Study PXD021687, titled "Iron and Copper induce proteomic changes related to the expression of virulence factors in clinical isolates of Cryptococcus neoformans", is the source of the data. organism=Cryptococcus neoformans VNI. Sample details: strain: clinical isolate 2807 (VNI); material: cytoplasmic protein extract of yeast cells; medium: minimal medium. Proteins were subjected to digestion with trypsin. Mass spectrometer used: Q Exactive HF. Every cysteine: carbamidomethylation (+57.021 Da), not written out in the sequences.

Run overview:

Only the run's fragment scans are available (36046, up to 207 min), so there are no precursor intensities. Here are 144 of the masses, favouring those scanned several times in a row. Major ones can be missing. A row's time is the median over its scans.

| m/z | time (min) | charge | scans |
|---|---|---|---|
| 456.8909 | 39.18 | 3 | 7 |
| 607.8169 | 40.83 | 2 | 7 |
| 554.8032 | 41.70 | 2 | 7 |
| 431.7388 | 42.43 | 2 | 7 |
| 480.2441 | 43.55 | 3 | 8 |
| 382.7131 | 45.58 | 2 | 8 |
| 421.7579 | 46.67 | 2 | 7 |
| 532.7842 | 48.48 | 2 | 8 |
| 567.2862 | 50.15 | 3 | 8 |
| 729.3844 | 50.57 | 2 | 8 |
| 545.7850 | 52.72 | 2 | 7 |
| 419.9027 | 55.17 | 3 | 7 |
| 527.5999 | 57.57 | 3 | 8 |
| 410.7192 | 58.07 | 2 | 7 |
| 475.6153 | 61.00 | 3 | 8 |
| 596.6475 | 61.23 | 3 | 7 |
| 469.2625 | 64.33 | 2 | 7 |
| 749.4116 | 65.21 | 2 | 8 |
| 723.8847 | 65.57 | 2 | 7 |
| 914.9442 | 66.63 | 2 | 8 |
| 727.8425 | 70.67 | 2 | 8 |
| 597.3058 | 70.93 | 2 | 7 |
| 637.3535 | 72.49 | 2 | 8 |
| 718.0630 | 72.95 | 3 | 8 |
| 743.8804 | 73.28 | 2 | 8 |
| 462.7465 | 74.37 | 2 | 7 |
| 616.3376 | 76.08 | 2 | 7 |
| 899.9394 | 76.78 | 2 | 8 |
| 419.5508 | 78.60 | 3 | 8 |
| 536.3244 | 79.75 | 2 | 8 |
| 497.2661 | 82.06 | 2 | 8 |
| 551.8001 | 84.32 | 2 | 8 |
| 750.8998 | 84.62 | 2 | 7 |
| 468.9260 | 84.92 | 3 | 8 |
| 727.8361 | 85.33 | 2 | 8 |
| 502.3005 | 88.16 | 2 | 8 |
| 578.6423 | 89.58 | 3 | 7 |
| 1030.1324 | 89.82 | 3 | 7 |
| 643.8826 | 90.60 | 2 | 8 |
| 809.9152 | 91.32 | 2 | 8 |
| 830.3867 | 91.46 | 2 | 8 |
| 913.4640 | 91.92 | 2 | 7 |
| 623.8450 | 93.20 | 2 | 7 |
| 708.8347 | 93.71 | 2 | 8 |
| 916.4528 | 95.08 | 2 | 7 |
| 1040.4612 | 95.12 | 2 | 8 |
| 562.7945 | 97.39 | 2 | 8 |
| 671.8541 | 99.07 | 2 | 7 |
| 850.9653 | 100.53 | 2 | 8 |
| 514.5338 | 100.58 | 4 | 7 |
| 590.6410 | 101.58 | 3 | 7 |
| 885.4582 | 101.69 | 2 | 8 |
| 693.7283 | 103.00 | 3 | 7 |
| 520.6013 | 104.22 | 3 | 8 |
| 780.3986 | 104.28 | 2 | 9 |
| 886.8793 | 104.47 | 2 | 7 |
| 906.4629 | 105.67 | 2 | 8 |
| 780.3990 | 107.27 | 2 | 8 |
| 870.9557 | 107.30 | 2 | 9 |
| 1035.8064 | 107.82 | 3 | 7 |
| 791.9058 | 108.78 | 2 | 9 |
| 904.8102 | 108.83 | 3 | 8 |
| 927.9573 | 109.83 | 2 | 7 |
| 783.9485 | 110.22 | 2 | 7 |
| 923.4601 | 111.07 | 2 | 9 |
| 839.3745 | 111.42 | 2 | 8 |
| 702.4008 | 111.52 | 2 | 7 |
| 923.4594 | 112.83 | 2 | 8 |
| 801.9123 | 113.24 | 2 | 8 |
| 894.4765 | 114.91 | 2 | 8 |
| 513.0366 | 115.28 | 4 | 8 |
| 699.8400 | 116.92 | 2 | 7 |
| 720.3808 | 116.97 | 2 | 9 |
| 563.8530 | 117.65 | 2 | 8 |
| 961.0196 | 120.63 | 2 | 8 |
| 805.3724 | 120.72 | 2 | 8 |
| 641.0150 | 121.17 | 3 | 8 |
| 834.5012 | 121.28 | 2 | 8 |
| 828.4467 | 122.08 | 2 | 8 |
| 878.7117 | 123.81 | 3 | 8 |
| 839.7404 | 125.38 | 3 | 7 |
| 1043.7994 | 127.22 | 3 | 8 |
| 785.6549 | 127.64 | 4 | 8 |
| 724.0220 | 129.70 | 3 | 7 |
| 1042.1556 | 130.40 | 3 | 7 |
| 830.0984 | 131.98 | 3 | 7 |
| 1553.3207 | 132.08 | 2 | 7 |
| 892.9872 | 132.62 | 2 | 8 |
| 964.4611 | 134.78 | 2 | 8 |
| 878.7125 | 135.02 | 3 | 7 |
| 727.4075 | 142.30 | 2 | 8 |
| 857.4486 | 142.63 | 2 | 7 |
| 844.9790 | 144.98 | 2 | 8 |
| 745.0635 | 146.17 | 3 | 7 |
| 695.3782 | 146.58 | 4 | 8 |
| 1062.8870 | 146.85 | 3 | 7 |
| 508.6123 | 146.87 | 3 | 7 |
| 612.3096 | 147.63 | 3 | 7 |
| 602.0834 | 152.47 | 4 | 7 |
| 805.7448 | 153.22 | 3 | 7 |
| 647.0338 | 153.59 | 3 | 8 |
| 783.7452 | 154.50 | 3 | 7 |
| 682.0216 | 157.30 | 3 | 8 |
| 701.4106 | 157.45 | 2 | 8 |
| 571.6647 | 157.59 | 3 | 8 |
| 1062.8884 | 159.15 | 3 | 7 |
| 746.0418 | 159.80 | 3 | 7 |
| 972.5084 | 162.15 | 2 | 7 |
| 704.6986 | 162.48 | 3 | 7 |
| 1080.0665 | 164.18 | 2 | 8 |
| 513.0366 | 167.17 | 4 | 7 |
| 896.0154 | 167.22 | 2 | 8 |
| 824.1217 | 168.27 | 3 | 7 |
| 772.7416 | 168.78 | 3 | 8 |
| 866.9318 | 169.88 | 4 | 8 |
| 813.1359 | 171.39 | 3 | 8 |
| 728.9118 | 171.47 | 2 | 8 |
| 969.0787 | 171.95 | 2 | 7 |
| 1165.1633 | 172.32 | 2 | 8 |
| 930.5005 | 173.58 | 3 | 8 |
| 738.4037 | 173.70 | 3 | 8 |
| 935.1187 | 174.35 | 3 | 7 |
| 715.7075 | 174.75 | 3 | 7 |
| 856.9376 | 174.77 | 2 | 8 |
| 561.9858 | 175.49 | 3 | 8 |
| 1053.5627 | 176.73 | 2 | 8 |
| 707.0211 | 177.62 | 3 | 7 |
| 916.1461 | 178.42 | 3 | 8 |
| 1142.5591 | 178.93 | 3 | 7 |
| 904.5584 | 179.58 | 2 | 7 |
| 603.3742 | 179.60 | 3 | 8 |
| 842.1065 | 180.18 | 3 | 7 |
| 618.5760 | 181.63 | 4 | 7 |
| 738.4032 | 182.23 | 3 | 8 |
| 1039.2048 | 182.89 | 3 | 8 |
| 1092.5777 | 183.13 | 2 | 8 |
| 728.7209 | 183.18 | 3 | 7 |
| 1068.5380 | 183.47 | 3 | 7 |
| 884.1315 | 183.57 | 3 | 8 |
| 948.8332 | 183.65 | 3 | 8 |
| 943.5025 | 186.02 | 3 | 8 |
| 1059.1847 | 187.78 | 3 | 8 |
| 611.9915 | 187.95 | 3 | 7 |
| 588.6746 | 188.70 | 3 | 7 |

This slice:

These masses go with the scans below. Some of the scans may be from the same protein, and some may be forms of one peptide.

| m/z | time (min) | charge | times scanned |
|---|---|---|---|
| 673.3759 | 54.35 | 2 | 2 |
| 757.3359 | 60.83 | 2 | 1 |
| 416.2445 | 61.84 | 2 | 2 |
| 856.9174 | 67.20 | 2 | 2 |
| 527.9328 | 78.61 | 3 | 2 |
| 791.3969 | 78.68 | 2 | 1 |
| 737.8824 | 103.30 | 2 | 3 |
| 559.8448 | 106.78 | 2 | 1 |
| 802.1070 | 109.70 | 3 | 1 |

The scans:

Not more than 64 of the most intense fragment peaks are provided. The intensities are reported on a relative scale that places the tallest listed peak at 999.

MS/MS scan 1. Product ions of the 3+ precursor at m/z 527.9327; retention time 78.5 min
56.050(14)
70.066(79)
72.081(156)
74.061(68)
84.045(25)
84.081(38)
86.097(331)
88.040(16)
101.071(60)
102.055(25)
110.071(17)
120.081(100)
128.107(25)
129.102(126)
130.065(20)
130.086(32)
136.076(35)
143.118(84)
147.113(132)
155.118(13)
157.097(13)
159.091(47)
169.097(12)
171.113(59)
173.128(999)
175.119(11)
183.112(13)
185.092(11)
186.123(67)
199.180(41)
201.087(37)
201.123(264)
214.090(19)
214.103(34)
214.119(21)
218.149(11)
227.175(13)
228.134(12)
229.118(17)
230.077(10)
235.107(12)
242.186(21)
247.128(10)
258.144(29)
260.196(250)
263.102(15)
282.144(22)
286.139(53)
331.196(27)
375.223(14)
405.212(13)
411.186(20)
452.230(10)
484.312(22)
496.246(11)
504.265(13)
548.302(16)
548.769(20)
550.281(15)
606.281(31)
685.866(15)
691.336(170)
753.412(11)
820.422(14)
Peaks accounted for: 173.128 is a_2; 86.097 is imm L/I; 201.123 is b_2; 260.196 is y_2; 691.336 is y_12^2; 72.081 is imm V; 147.113 is y_1; 129.102 is y_1-18; 120.081 is imm F; 143.118 is int(GL-28); 74.061 is y_1^2; 171.113 is int(GL); 286.139 is int(GLD); 84.081 is imm K-17; 130.086 is y_1-17; 606.281 is y_10^2; 258.144 is b_3; 102.055 is imm E; 84.045 is imm E-18; 242.186 is y_2-18; 548.769 is y_9^2; 229.118 is int(LD); 88.040 is imm D; 263.102 is int(DF); 375.223 is y_3; 820.422 is y_7; 157.097 is int(VG); 183.112 is b_2-18; 504.265 is y_4; 235.107 is int(DF-28)
Best match: TVGLDFEGMKEDIK [99%]
Source protein: Aspartate aminotransferase (CNAG_06026, J9W2B5)

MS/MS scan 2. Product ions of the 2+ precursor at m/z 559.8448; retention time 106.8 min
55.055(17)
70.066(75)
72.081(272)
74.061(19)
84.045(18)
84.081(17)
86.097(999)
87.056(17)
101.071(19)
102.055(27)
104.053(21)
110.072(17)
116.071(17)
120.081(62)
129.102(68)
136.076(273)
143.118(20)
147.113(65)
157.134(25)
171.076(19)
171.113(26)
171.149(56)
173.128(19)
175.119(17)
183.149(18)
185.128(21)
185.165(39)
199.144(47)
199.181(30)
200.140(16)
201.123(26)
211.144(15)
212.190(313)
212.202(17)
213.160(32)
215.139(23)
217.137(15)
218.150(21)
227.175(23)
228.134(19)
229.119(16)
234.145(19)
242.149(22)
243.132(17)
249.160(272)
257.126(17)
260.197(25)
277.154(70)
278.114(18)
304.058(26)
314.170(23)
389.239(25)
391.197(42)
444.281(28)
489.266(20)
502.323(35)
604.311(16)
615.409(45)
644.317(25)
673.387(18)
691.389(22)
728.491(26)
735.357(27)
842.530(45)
Peaks accounted for: 86.097 is imm L/I; 136.076 is imm Y; 249.160 is a_2; 277.154 is b_2; 129.102 is y_1-18; 147.113 is y_1; 615.409 is y_5; 842.530 is y_7; 391.197 is b_3; 502.323 is y_4; 199.181 is int(LL-28); 102.055 is imm E; 728.491 is y_6; 389.239 is y_3; 260.197 is y_2; 215.139 is int(IE-28); 227.175 is int(LL); 228.134 is int(NL); 84.045 is imm E-18; 278.114 is int(YN); 84.081 is imm K-17; 87.056 is imm N; 243.132 is int(IE); 200.140 is int(NL-28)
Best match: LYNLLIELK [99%]
Source protein: Aspartate aminotransferase (CNAG_06026, J9W2B5)

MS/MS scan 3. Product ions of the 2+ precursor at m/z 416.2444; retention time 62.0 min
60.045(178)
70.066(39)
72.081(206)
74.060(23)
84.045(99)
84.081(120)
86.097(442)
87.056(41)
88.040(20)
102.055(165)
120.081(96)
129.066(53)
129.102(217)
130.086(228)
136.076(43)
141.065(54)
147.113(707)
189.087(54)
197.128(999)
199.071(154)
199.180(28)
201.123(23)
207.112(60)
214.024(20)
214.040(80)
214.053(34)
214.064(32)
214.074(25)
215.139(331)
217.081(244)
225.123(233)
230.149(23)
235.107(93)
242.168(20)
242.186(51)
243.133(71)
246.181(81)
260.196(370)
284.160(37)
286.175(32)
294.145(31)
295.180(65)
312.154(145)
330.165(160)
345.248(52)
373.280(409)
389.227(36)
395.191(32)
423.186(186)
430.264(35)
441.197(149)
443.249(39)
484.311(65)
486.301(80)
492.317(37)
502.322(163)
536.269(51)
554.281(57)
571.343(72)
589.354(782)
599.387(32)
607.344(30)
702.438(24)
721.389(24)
Peaks accounted for: 589.354 is y_5; 147.113 is y_1; 86.097 is imm L/I; 373.280 is y_3; 260.196 is y_2; 215.139 is a_2; 217.081 is int(SE); 225.123 is b_2-18; 130.086 is y_1-17; 129.102 is y_1-18; 60.045 is imm S; 102.055 is a_1; 502.322 is y_4; 330.165 is b_3; 199.071 is int(SE-18); 441.197 is b_4-18; 312.154 is b_3-18; 84.081 is imm K-17; 84.045 is imm E-18; 571.343 is y_5-18; 243.133 is b_2; 484.311 is y_4-18; 295.180 is y_5^2; 554.281 is b_5-18; 189.087 is int(SE-28); 242.186 is y_2-18; 443.249 is int(LSEL); 286.175 is y_5-18^2; 702.438 is y_6; 201.123 is int(LS)
Best match: ELSELLK [99%]
Source protein: Aspartate aminotransferase (CNAG_06026, J9W2B5)
Probable second peptide in the scan: TKLSVNDFVVK (3+, m/z 417.24): 230.149 is b_2; 246.181 is y_2; 345.248 is y_3; 430.264 is b_4; 492.317 is y_4; 607.344 is y_5; 721.389 is y_6

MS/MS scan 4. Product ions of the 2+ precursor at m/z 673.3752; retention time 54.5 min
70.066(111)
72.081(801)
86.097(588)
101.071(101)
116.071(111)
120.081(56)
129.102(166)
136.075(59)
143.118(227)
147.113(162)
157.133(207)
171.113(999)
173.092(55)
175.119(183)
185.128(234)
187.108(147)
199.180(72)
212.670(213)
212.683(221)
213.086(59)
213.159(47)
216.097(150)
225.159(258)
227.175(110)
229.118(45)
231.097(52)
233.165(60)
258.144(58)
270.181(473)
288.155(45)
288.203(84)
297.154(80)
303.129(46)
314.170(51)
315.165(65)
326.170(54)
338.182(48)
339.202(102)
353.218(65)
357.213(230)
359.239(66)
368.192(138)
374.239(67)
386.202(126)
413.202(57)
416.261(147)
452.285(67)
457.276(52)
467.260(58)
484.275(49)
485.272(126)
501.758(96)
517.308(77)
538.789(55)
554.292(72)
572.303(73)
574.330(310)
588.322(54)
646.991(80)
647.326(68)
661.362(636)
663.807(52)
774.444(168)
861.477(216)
Peaks accounted for: 171.113 is b_2; 72.081 is imm V; 661.362 is y_7; 86.097 is imm L/I; 270.181 is b_3; 574.330 is y_6; 185.128 is int(AL); 357.213 is b_4; 143.118 is a_2; 861.477 is y_9; 157.133 is int(AL-28); 175.119 is y_1; 774.444 is y_8; 216.097 is int(SQ); 416.261 is y_4; 187.108 is int(VS); 485.272 is b_5; 386.202 is int(AVSQ); 339.202 is b_4-18; 101.071 is imm Q; 288.203 is y_2; 297.154 is int(VSQ-18); 517.308 is y_5; 572.303 is b_6; 554.292 is b_6-18; 359.239 is y_3; 315.165 is int(VSQ); 467.260 is b_5-18; 258.144 is int(AVS); 538.789 is y_11^2; 588.322 is y_12^2; 457.276 is a_5; 303.129 is int(SQS); 288.155 is int(SIS)
Best match: VAVSQSISGTGALR [99%]
Source protein: Aspartate aminotransferase (CNAG_06026, J9W2B5)

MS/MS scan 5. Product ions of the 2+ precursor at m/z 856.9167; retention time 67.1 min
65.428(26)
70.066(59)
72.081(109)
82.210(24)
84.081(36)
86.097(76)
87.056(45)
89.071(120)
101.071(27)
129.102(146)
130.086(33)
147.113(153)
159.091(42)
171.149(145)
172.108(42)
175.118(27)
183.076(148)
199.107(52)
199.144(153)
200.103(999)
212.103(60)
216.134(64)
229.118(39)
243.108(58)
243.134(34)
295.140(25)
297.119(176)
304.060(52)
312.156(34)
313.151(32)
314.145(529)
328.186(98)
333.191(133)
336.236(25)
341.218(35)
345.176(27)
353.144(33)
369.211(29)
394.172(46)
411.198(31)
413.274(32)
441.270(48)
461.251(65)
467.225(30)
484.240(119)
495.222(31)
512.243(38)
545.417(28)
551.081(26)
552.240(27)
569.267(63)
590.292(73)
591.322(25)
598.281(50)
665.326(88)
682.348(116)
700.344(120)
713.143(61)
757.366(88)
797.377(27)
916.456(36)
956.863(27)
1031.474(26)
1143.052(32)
Peaks accounted for: 200.103 is b_2; 314.145 is b_3; 297.119 is b_3-17; 147.113 is y_1; 183.076 is b_2-17; 129.102 is y_1-18; 333.191 is y_2; 700.344 is y_12^2; 484.240 is int(PTGID); 682.348 is b_7; 665.326 is b_7-17; 757.366 is y_13^2; 86.097 is imm L/I; 590.292 is y_4; 461.251 is y_3; 569.267 is b_6; 212.103 is int(NP); 70.066 is imm P; 243.108 is int(QN); 199.107 is int(PT); 394.172 is b_4-17; 87.056 is imm N; 159.091 is imm W; 172.108 is a_2; 229.118 is int(ID); 512.243 is b_5; 916.456 is y_7; 84.081 is imm K-17; 130.086 is y_1-17; 313.151 is int(NPT); 411.198 is b_4; 495.222 is b_5-17; 369.211 is int(PTGI); 101.071 is imm Q; 552.240 is b_6-17; 797.377 is b_8; 1031.474 is y_8; 295.140 is int(NPT-18)
Best match: AQNPTGIDPTQEQWK [99%]
Source protein: Aspartate aminotransferase (CNAG_06026, J9W2B5)

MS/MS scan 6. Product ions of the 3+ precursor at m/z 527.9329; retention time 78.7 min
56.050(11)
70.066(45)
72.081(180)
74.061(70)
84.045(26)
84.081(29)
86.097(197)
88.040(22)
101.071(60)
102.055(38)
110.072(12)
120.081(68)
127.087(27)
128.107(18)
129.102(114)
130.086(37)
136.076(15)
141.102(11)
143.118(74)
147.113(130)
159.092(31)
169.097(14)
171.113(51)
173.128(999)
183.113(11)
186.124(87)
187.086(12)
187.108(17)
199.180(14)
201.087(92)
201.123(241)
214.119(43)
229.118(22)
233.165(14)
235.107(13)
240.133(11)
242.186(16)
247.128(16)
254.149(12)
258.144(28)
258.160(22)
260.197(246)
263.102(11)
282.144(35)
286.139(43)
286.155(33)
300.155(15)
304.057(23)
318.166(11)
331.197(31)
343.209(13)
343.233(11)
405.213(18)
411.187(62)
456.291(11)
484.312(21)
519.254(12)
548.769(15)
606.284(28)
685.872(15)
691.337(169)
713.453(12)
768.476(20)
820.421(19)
The same precursor as scan 1 and at about the same time. The peaks in common include scan 1's b_3, y_1, y_1^2, y_2, y_7, y_9^2, y_10^2 and y_12^2.
Peaks accounted for: 173.128 is a_2; 260.197 is y_2; 201.123 is b_2; 86.097 is imm L/I; 72.081 is imm V; 691.337 is y_12^2; 147.113 is y_1; 129.102 is y_1-18; 143.118 is int(GL-28); 74.061 is y_1^2; 120.081 is imm F; 171.113 is int(GL); 286.139 is int(GLD); 102.055 is imm E; 130.086 is y_1-17; 84.081 is imm K-17; 258.144 is b_3; 606.284 is y_10^2; 84.045 is imm E-18; 88.040 is imm D; 229.118 is int(LD); 820.421 is y_7; 242.186 is y_2-18; 548.769 is y_9^2; 235.107 is int(DF-28); 240.133 is b_3-18; 263.102 is int(DF); 183.113 is b_2-18
Best match: TVGLDFEGMKEDIK [99%]
Source protein: Aspartate aminotransferase (CNAG_06026, J9W2B5)

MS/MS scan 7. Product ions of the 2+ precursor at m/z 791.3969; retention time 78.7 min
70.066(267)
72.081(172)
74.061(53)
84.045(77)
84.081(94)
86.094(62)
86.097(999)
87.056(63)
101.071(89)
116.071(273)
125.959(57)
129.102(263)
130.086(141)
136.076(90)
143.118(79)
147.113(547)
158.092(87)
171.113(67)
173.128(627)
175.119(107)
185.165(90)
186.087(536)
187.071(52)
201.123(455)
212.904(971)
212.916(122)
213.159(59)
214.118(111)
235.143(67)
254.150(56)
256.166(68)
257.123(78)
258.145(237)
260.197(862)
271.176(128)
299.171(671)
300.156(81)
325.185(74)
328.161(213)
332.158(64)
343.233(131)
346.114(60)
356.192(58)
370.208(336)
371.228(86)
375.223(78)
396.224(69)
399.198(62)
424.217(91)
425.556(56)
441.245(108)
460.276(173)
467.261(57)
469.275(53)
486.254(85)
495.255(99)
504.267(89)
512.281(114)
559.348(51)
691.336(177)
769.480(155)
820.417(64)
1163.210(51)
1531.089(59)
Same neutral mass as scan 6, at another charge and at about the same time. Shared peaks include that scan's b_2, b_3, y_1, y_2, y_7 and y_12^2.
Peaks accounted for: 86.097 is imm L/I; 260.197 is y_2; 173.128 is a_2; 147.113 is y_1; 201.123 is b_2; 129.102 is y_1-18; 258.145 is b_3; 691.336 is y_12^2; 72.081 is imm V; 130.086 is y_1-17; 343.233 is a_4; 84.081 is imm K-17; 504.267 is y_4; 371.228 is b_4; 486.254 is b_5; 143.118 is int(GL-28); 375.223 is y_3; 84.045 is imm E-18; 171.113 is int(GL); 820.417 is y_7; 74.061 is a_1; 187.071 is int(EG)
Best match: TVGLDFEGMKEDIK [99%]
Source protein: Aspartate aminotransferase (CNAG_06026, J9W2B5)

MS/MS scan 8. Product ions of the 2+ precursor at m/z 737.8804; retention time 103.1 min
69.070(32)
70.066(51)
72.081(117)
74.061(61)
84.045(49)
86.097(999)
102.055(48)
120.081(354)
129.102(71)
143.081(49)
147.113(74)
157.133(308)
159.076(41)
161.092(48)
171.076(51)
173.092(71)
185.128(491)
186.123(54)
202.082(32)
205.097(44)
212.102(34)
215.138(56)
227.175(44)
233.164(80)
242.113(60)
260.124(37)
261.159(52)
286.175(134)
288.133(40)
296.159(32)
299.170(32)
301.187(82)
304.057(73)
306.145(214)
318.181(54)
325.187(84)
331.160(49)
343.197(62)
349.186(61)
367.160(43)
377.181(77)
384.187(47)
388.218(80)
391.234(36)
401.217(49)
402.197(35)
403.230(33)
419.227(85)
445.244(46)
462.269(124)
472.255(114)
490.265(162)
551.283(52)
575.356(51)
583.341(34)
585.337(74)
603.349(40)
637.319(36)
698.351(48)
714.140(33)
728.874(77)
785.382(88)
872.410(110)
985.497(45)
Peaks accounted for: 86.097 is imm L/I; 185.128 is b_2; 120.081 is imm F; 157.133 is a_2; 306.145 is int(TGF); 490.265 is b_5; 286.175 is b_3; 462.269 is a_5; 472.255 is b_5-18; 872.410 is y_8; 785.382 is y_7; 419.227 is int(TGFL); 325.187 is b_4-18; 301.187 is y_3; 388.218 is y_4; 233.164 is int(FL-28); 377.181 is int(ATGF); 728.874 is prec-18^2; 585.337 is b_6-18; 147.113 is y_1; 129.102 is y_1-18; 173.092 is int(AT); 343.197 is b_4; 74.061 is imm T; 242.113 is int(SGP); 318.181 is int(GFL); 261.159 is int(FL); 551.283 is y_5; 575.356 is a_6; 70.066 is imm P; 698.351 is y_6; 384.187 is y_7-18^2; 985.497 is y_9; 205.097 is int(GF); 159.076 is int(TG); 603.349 is b_6; 288.133 is int(TGF-18)
Best match: IATGFLSSFYSGPK [99%]
Source protein: Aspartate aminotransferase (CNAG_06026, J9W2B5)

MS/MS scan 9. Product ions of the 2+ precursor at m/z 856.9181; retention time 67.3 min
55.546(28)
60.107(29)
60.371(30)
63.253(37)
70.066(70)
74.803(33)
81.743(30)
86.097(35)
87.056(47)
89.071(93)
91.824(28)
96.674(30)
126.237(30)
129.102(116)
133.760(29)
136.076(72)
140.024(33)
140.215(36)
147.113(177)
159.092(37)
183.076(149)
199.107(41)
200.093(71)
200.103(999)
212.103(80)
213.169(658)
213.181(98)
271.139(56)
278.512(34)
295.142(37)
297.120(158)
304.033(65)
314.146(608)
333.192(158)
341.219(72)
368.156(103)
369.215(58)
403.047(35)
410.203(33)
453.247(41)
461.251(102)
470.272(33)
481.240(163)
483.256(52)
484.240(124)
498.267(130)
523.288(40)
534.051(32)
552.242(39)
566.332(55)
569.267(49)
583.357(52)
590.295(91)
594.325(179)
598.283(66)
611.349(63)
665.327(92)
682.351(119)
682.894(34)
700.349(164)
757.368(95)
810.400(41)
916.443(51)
The same precursor as scan 5 and at about the same time. The peaks in common include that scan's b_6, b_7, y_1, y_2, y_3, y_4, y_12^2 and y_13^2.
Peaks accounted for: 200.103 is b_2; 314.146 is b_3; 147.113 is y_1; 700.349 is y_12^2; 297.120 is b_3-17; 333.192 is y_2; 183.076 is b_2-17; 484.240 is int(PTGID); 682.351 is b_7; 129.102 is y_1-18; 461.251 is y_3; 757.368 is y_13^2; 665.327 is b_7-17; 590.295 is y_4; 212.103 is int(NP); 70.066 is imm P; 369.215 is int(PTGI); 569.267 is b_6; 87.056 is imm N; 199.107 is int(PT); 552.242 is b_6-17; 159.092 is imm W; 86.097 is imm L/I
Best match: AQNPTGIDPTQEQWK [99%]
Source protein: Aspartate aminotransferase (CNAG_06026, J9W2B5)

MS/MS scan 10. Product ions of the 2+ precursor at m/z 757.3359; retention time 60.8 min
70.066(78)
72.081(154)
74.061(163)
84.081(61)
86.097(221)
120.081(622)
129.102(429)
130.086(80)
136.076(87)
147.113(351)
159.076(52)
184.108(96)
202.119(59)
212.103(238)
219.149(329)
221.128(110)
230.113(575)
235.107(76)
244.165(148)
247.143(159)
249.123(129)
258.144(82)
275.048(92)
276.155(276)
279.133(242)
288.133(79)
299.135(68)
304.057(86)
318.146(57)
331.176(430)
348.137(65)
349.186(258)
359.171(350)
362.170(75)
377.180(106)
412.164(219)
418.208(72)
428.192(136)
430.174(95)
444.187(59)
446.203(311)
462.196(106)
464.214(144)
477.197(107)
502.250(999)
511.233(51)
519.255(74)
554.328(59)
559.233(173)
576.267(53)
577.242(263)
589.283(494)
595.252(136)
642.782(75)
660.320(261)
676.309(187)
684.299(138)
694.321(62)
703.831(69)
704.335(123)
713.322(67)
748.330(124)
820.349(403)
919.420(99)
Peaks accounted for: 502.250 is y_4; 120.081 is imm F; 230.113 is b_3; 589.283 is y_5; 129.102 is y_1-18; 820.349 is y_7; 147.113 is y_1; 359.171 is b_4-18; 446.203 is b_5-18; 276.155 is y_2; 577.242 is b_6-18; 660.320 is y_6; 349.186 is a_4; 212.103 is b_3-18; 676.309 is b_7-18; 74.061 is imm T; 72.081 is imm V; 464.214 is b_5; 684.299 is y_12-18^2; 595.252 is b_6; 249.123 is int(TF); 748.330 is prec-18^2; 221.128 is int(TF-28); 377.180 is b_4; 919.420 is y_8; 258.144 is y_2-18; 130.086 is y_1-17; 70.066 is imm P; 235.107 is int(FS); 642.782 is y_11^2; 694.321 is b_7; 84.081 is imm K-17; 202.119 is a_3; 318.146 is int(SMV); 159.076 is int(GT)
Best match: AGTFSMVCASPEEK [99%]
Source protein: Aspartate aminotransferase (CNAG_06026, J9W2B5)

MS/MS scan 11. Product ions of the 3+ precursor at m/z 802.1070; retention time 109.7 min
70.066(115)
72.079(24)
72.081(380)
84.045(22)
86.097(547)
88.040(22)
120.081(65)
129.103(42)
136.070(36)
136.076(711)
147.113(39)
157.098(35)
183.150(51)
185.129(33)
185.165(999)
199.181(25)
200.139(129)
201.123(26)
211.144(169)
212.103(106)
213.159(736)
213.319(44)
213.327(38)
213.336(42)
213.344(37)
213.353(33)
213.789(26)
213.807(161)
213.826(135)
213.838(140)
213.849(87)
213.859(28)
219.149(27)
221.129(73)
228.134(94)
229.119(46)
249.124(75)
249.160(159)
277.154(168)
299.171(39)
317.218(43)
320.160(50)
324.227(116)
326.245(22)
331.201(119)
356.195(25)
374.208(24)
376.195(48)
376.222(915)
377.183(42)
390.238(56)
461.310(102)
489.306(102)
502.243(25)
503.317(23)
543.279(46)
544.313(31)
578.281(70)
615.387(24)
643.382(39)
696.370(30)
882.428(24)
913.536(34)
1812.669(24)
Peaks accounted for: 185.165 is a_2; 376.222 is b_3; 213.159 is b_2; 136.076 is imm Y; 86.097 is imm L/I; 72.081 is imm V; 211.144 is int(LP); 277.154 is int(IY); 249.160 is int(IY-28); 70.066 is imm P; 212.103 is int(PN); 461.310 is a_4; 489.306 is b_4; 390.238 is int(IYL); 183.150 is int(LP-28); 317.218 is y_3; 129.103 is y_1-18; 147.113 is y_1; 157.098 is int(VG); 913.536 is y_9; 185.129 is int(LA); 374.208 is int(YLP); 503.317 is y_5; 84.045 is imm E-18
Best match: VIYLPNPTWGNHVPLAESVGIK [90%]
Source protein: Aspartate aminotransferase (CNAG_06026, J9W2B5)

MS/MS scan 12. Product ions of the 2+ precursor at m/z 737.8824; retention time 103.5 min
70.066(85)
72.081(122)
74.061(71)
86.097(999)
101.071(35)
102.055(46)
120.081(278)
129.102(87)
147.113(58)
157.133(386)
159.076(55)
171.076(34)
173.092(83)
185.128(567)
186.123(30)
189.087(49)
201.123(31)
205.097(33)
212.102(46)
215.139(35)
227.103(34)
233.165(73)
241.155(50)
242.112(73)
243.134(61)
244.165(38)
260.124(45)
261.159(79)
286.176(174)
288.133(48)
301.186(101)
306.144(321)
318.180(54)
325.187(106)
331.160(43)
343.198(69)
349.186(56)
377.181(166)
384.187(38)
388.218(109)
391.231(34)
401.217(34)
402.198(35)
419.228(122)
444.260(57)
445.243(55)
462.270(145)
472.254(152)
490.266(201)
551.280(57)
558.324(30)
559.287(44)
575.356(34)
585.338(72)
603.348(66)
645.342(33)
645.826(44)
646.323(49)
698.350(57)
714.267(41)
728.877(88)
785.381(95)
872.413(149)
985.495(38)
The same precursor as scan 8 and at about the same time. Recurring here: that scan's y_1, y_3, y_4, y_5, y_6, y_7, y_8 and y_9.
Peaks accounted for: 86.097 is imm L/I; 185.128 is b_2; 157.133 is a_2; 306.144 is int(TGF); 120.081 is imm F; 490.266 is b_5; 286.176 is b_3; 377.181 is int(ATGF); 472.254 is b_5-18; 872.413 is y_8; 462.270 is a_5; 419.228 is int(TGFL); 388.218 is y_4; 325.187 is b_4-18; 301.186 is y_3; 785.381 is y_7; 728.877 is prec-18^2; 129.102 is y_1-18; 70.066 is imm P; 173.092 is int(AT); 261.159 is int(FL); 242.112 is int(SGP); 233.165 is int(FL-28); 585.338 is b_6-18; 74.061 is imm T; 343.198 is b_4; 603.348 is b_6; 147.113 is y_1; 551.280 is y_5; 698.350 is y_6; 159.076 is int(TG); 318.180 is int(GFL); 646.323 is y_12^2+i; 288.133 is int(TGF-18); 645.826 is y_12^2; 384.187 is y_7-18^2; 244.165 is y_2; 985.495 is y_9; 575.356 is a_6; 205.097 is int(GF); 201.123 is int(LS)
Best match: IATGFLSSFYSGPK [99%]
Source protein: Aspartate aminotransferase (CNAG_06026, J9W2B5)

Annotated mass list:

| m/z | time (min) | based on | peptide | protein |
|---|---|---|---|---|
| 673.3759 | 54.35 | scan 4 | VAVSQSISGTGALR | Aspartate aminotransferase (J9W2B5) |
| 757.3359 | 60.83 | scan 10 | AGTFSMVCASPEEK | Aspartate aminotransferase (J9W2B5) |
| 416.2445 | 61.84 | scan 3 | ELSELLK | Aspartate aminotransferase (J9W2B5) |
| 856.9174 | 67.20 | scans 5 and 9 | AQNPTGIDPTQEQWK | Aspartate aminotransferase (J9W2B5) |
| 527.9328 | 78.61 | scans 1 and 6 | TVGLDFEGMKEDIK | Aspartate aminotransferase (J9W2B5) |
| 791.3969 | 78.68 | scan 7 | TVGLDFEGMKEDIK | Aspartate aminotransferase (J9W2B5) |
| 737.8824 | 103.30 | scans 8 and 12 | IATGFLSSFYSGPK | Aspartate aminotransferase (J9W2B5) |
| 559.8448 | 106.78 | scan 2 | LYNLLIELK | Aspartate aminotransferase (J9W2B5) |
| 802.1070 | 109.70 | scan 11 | VIYLPNPTWGNHVPLAESVGIK | Aspartate aminotransferase (J9W2B5) |

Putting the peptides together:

- Scans 1, 2, 3, 4, 5, 6, 7, 8, 9, 10, 11 and 12: 8 peptides of Aspartate aminotransferase (CNAG_06026, J9W2B5). These scans cover residues 100-149, 160-173, 187-208, 262-275 and 332-340 of its 413 residues.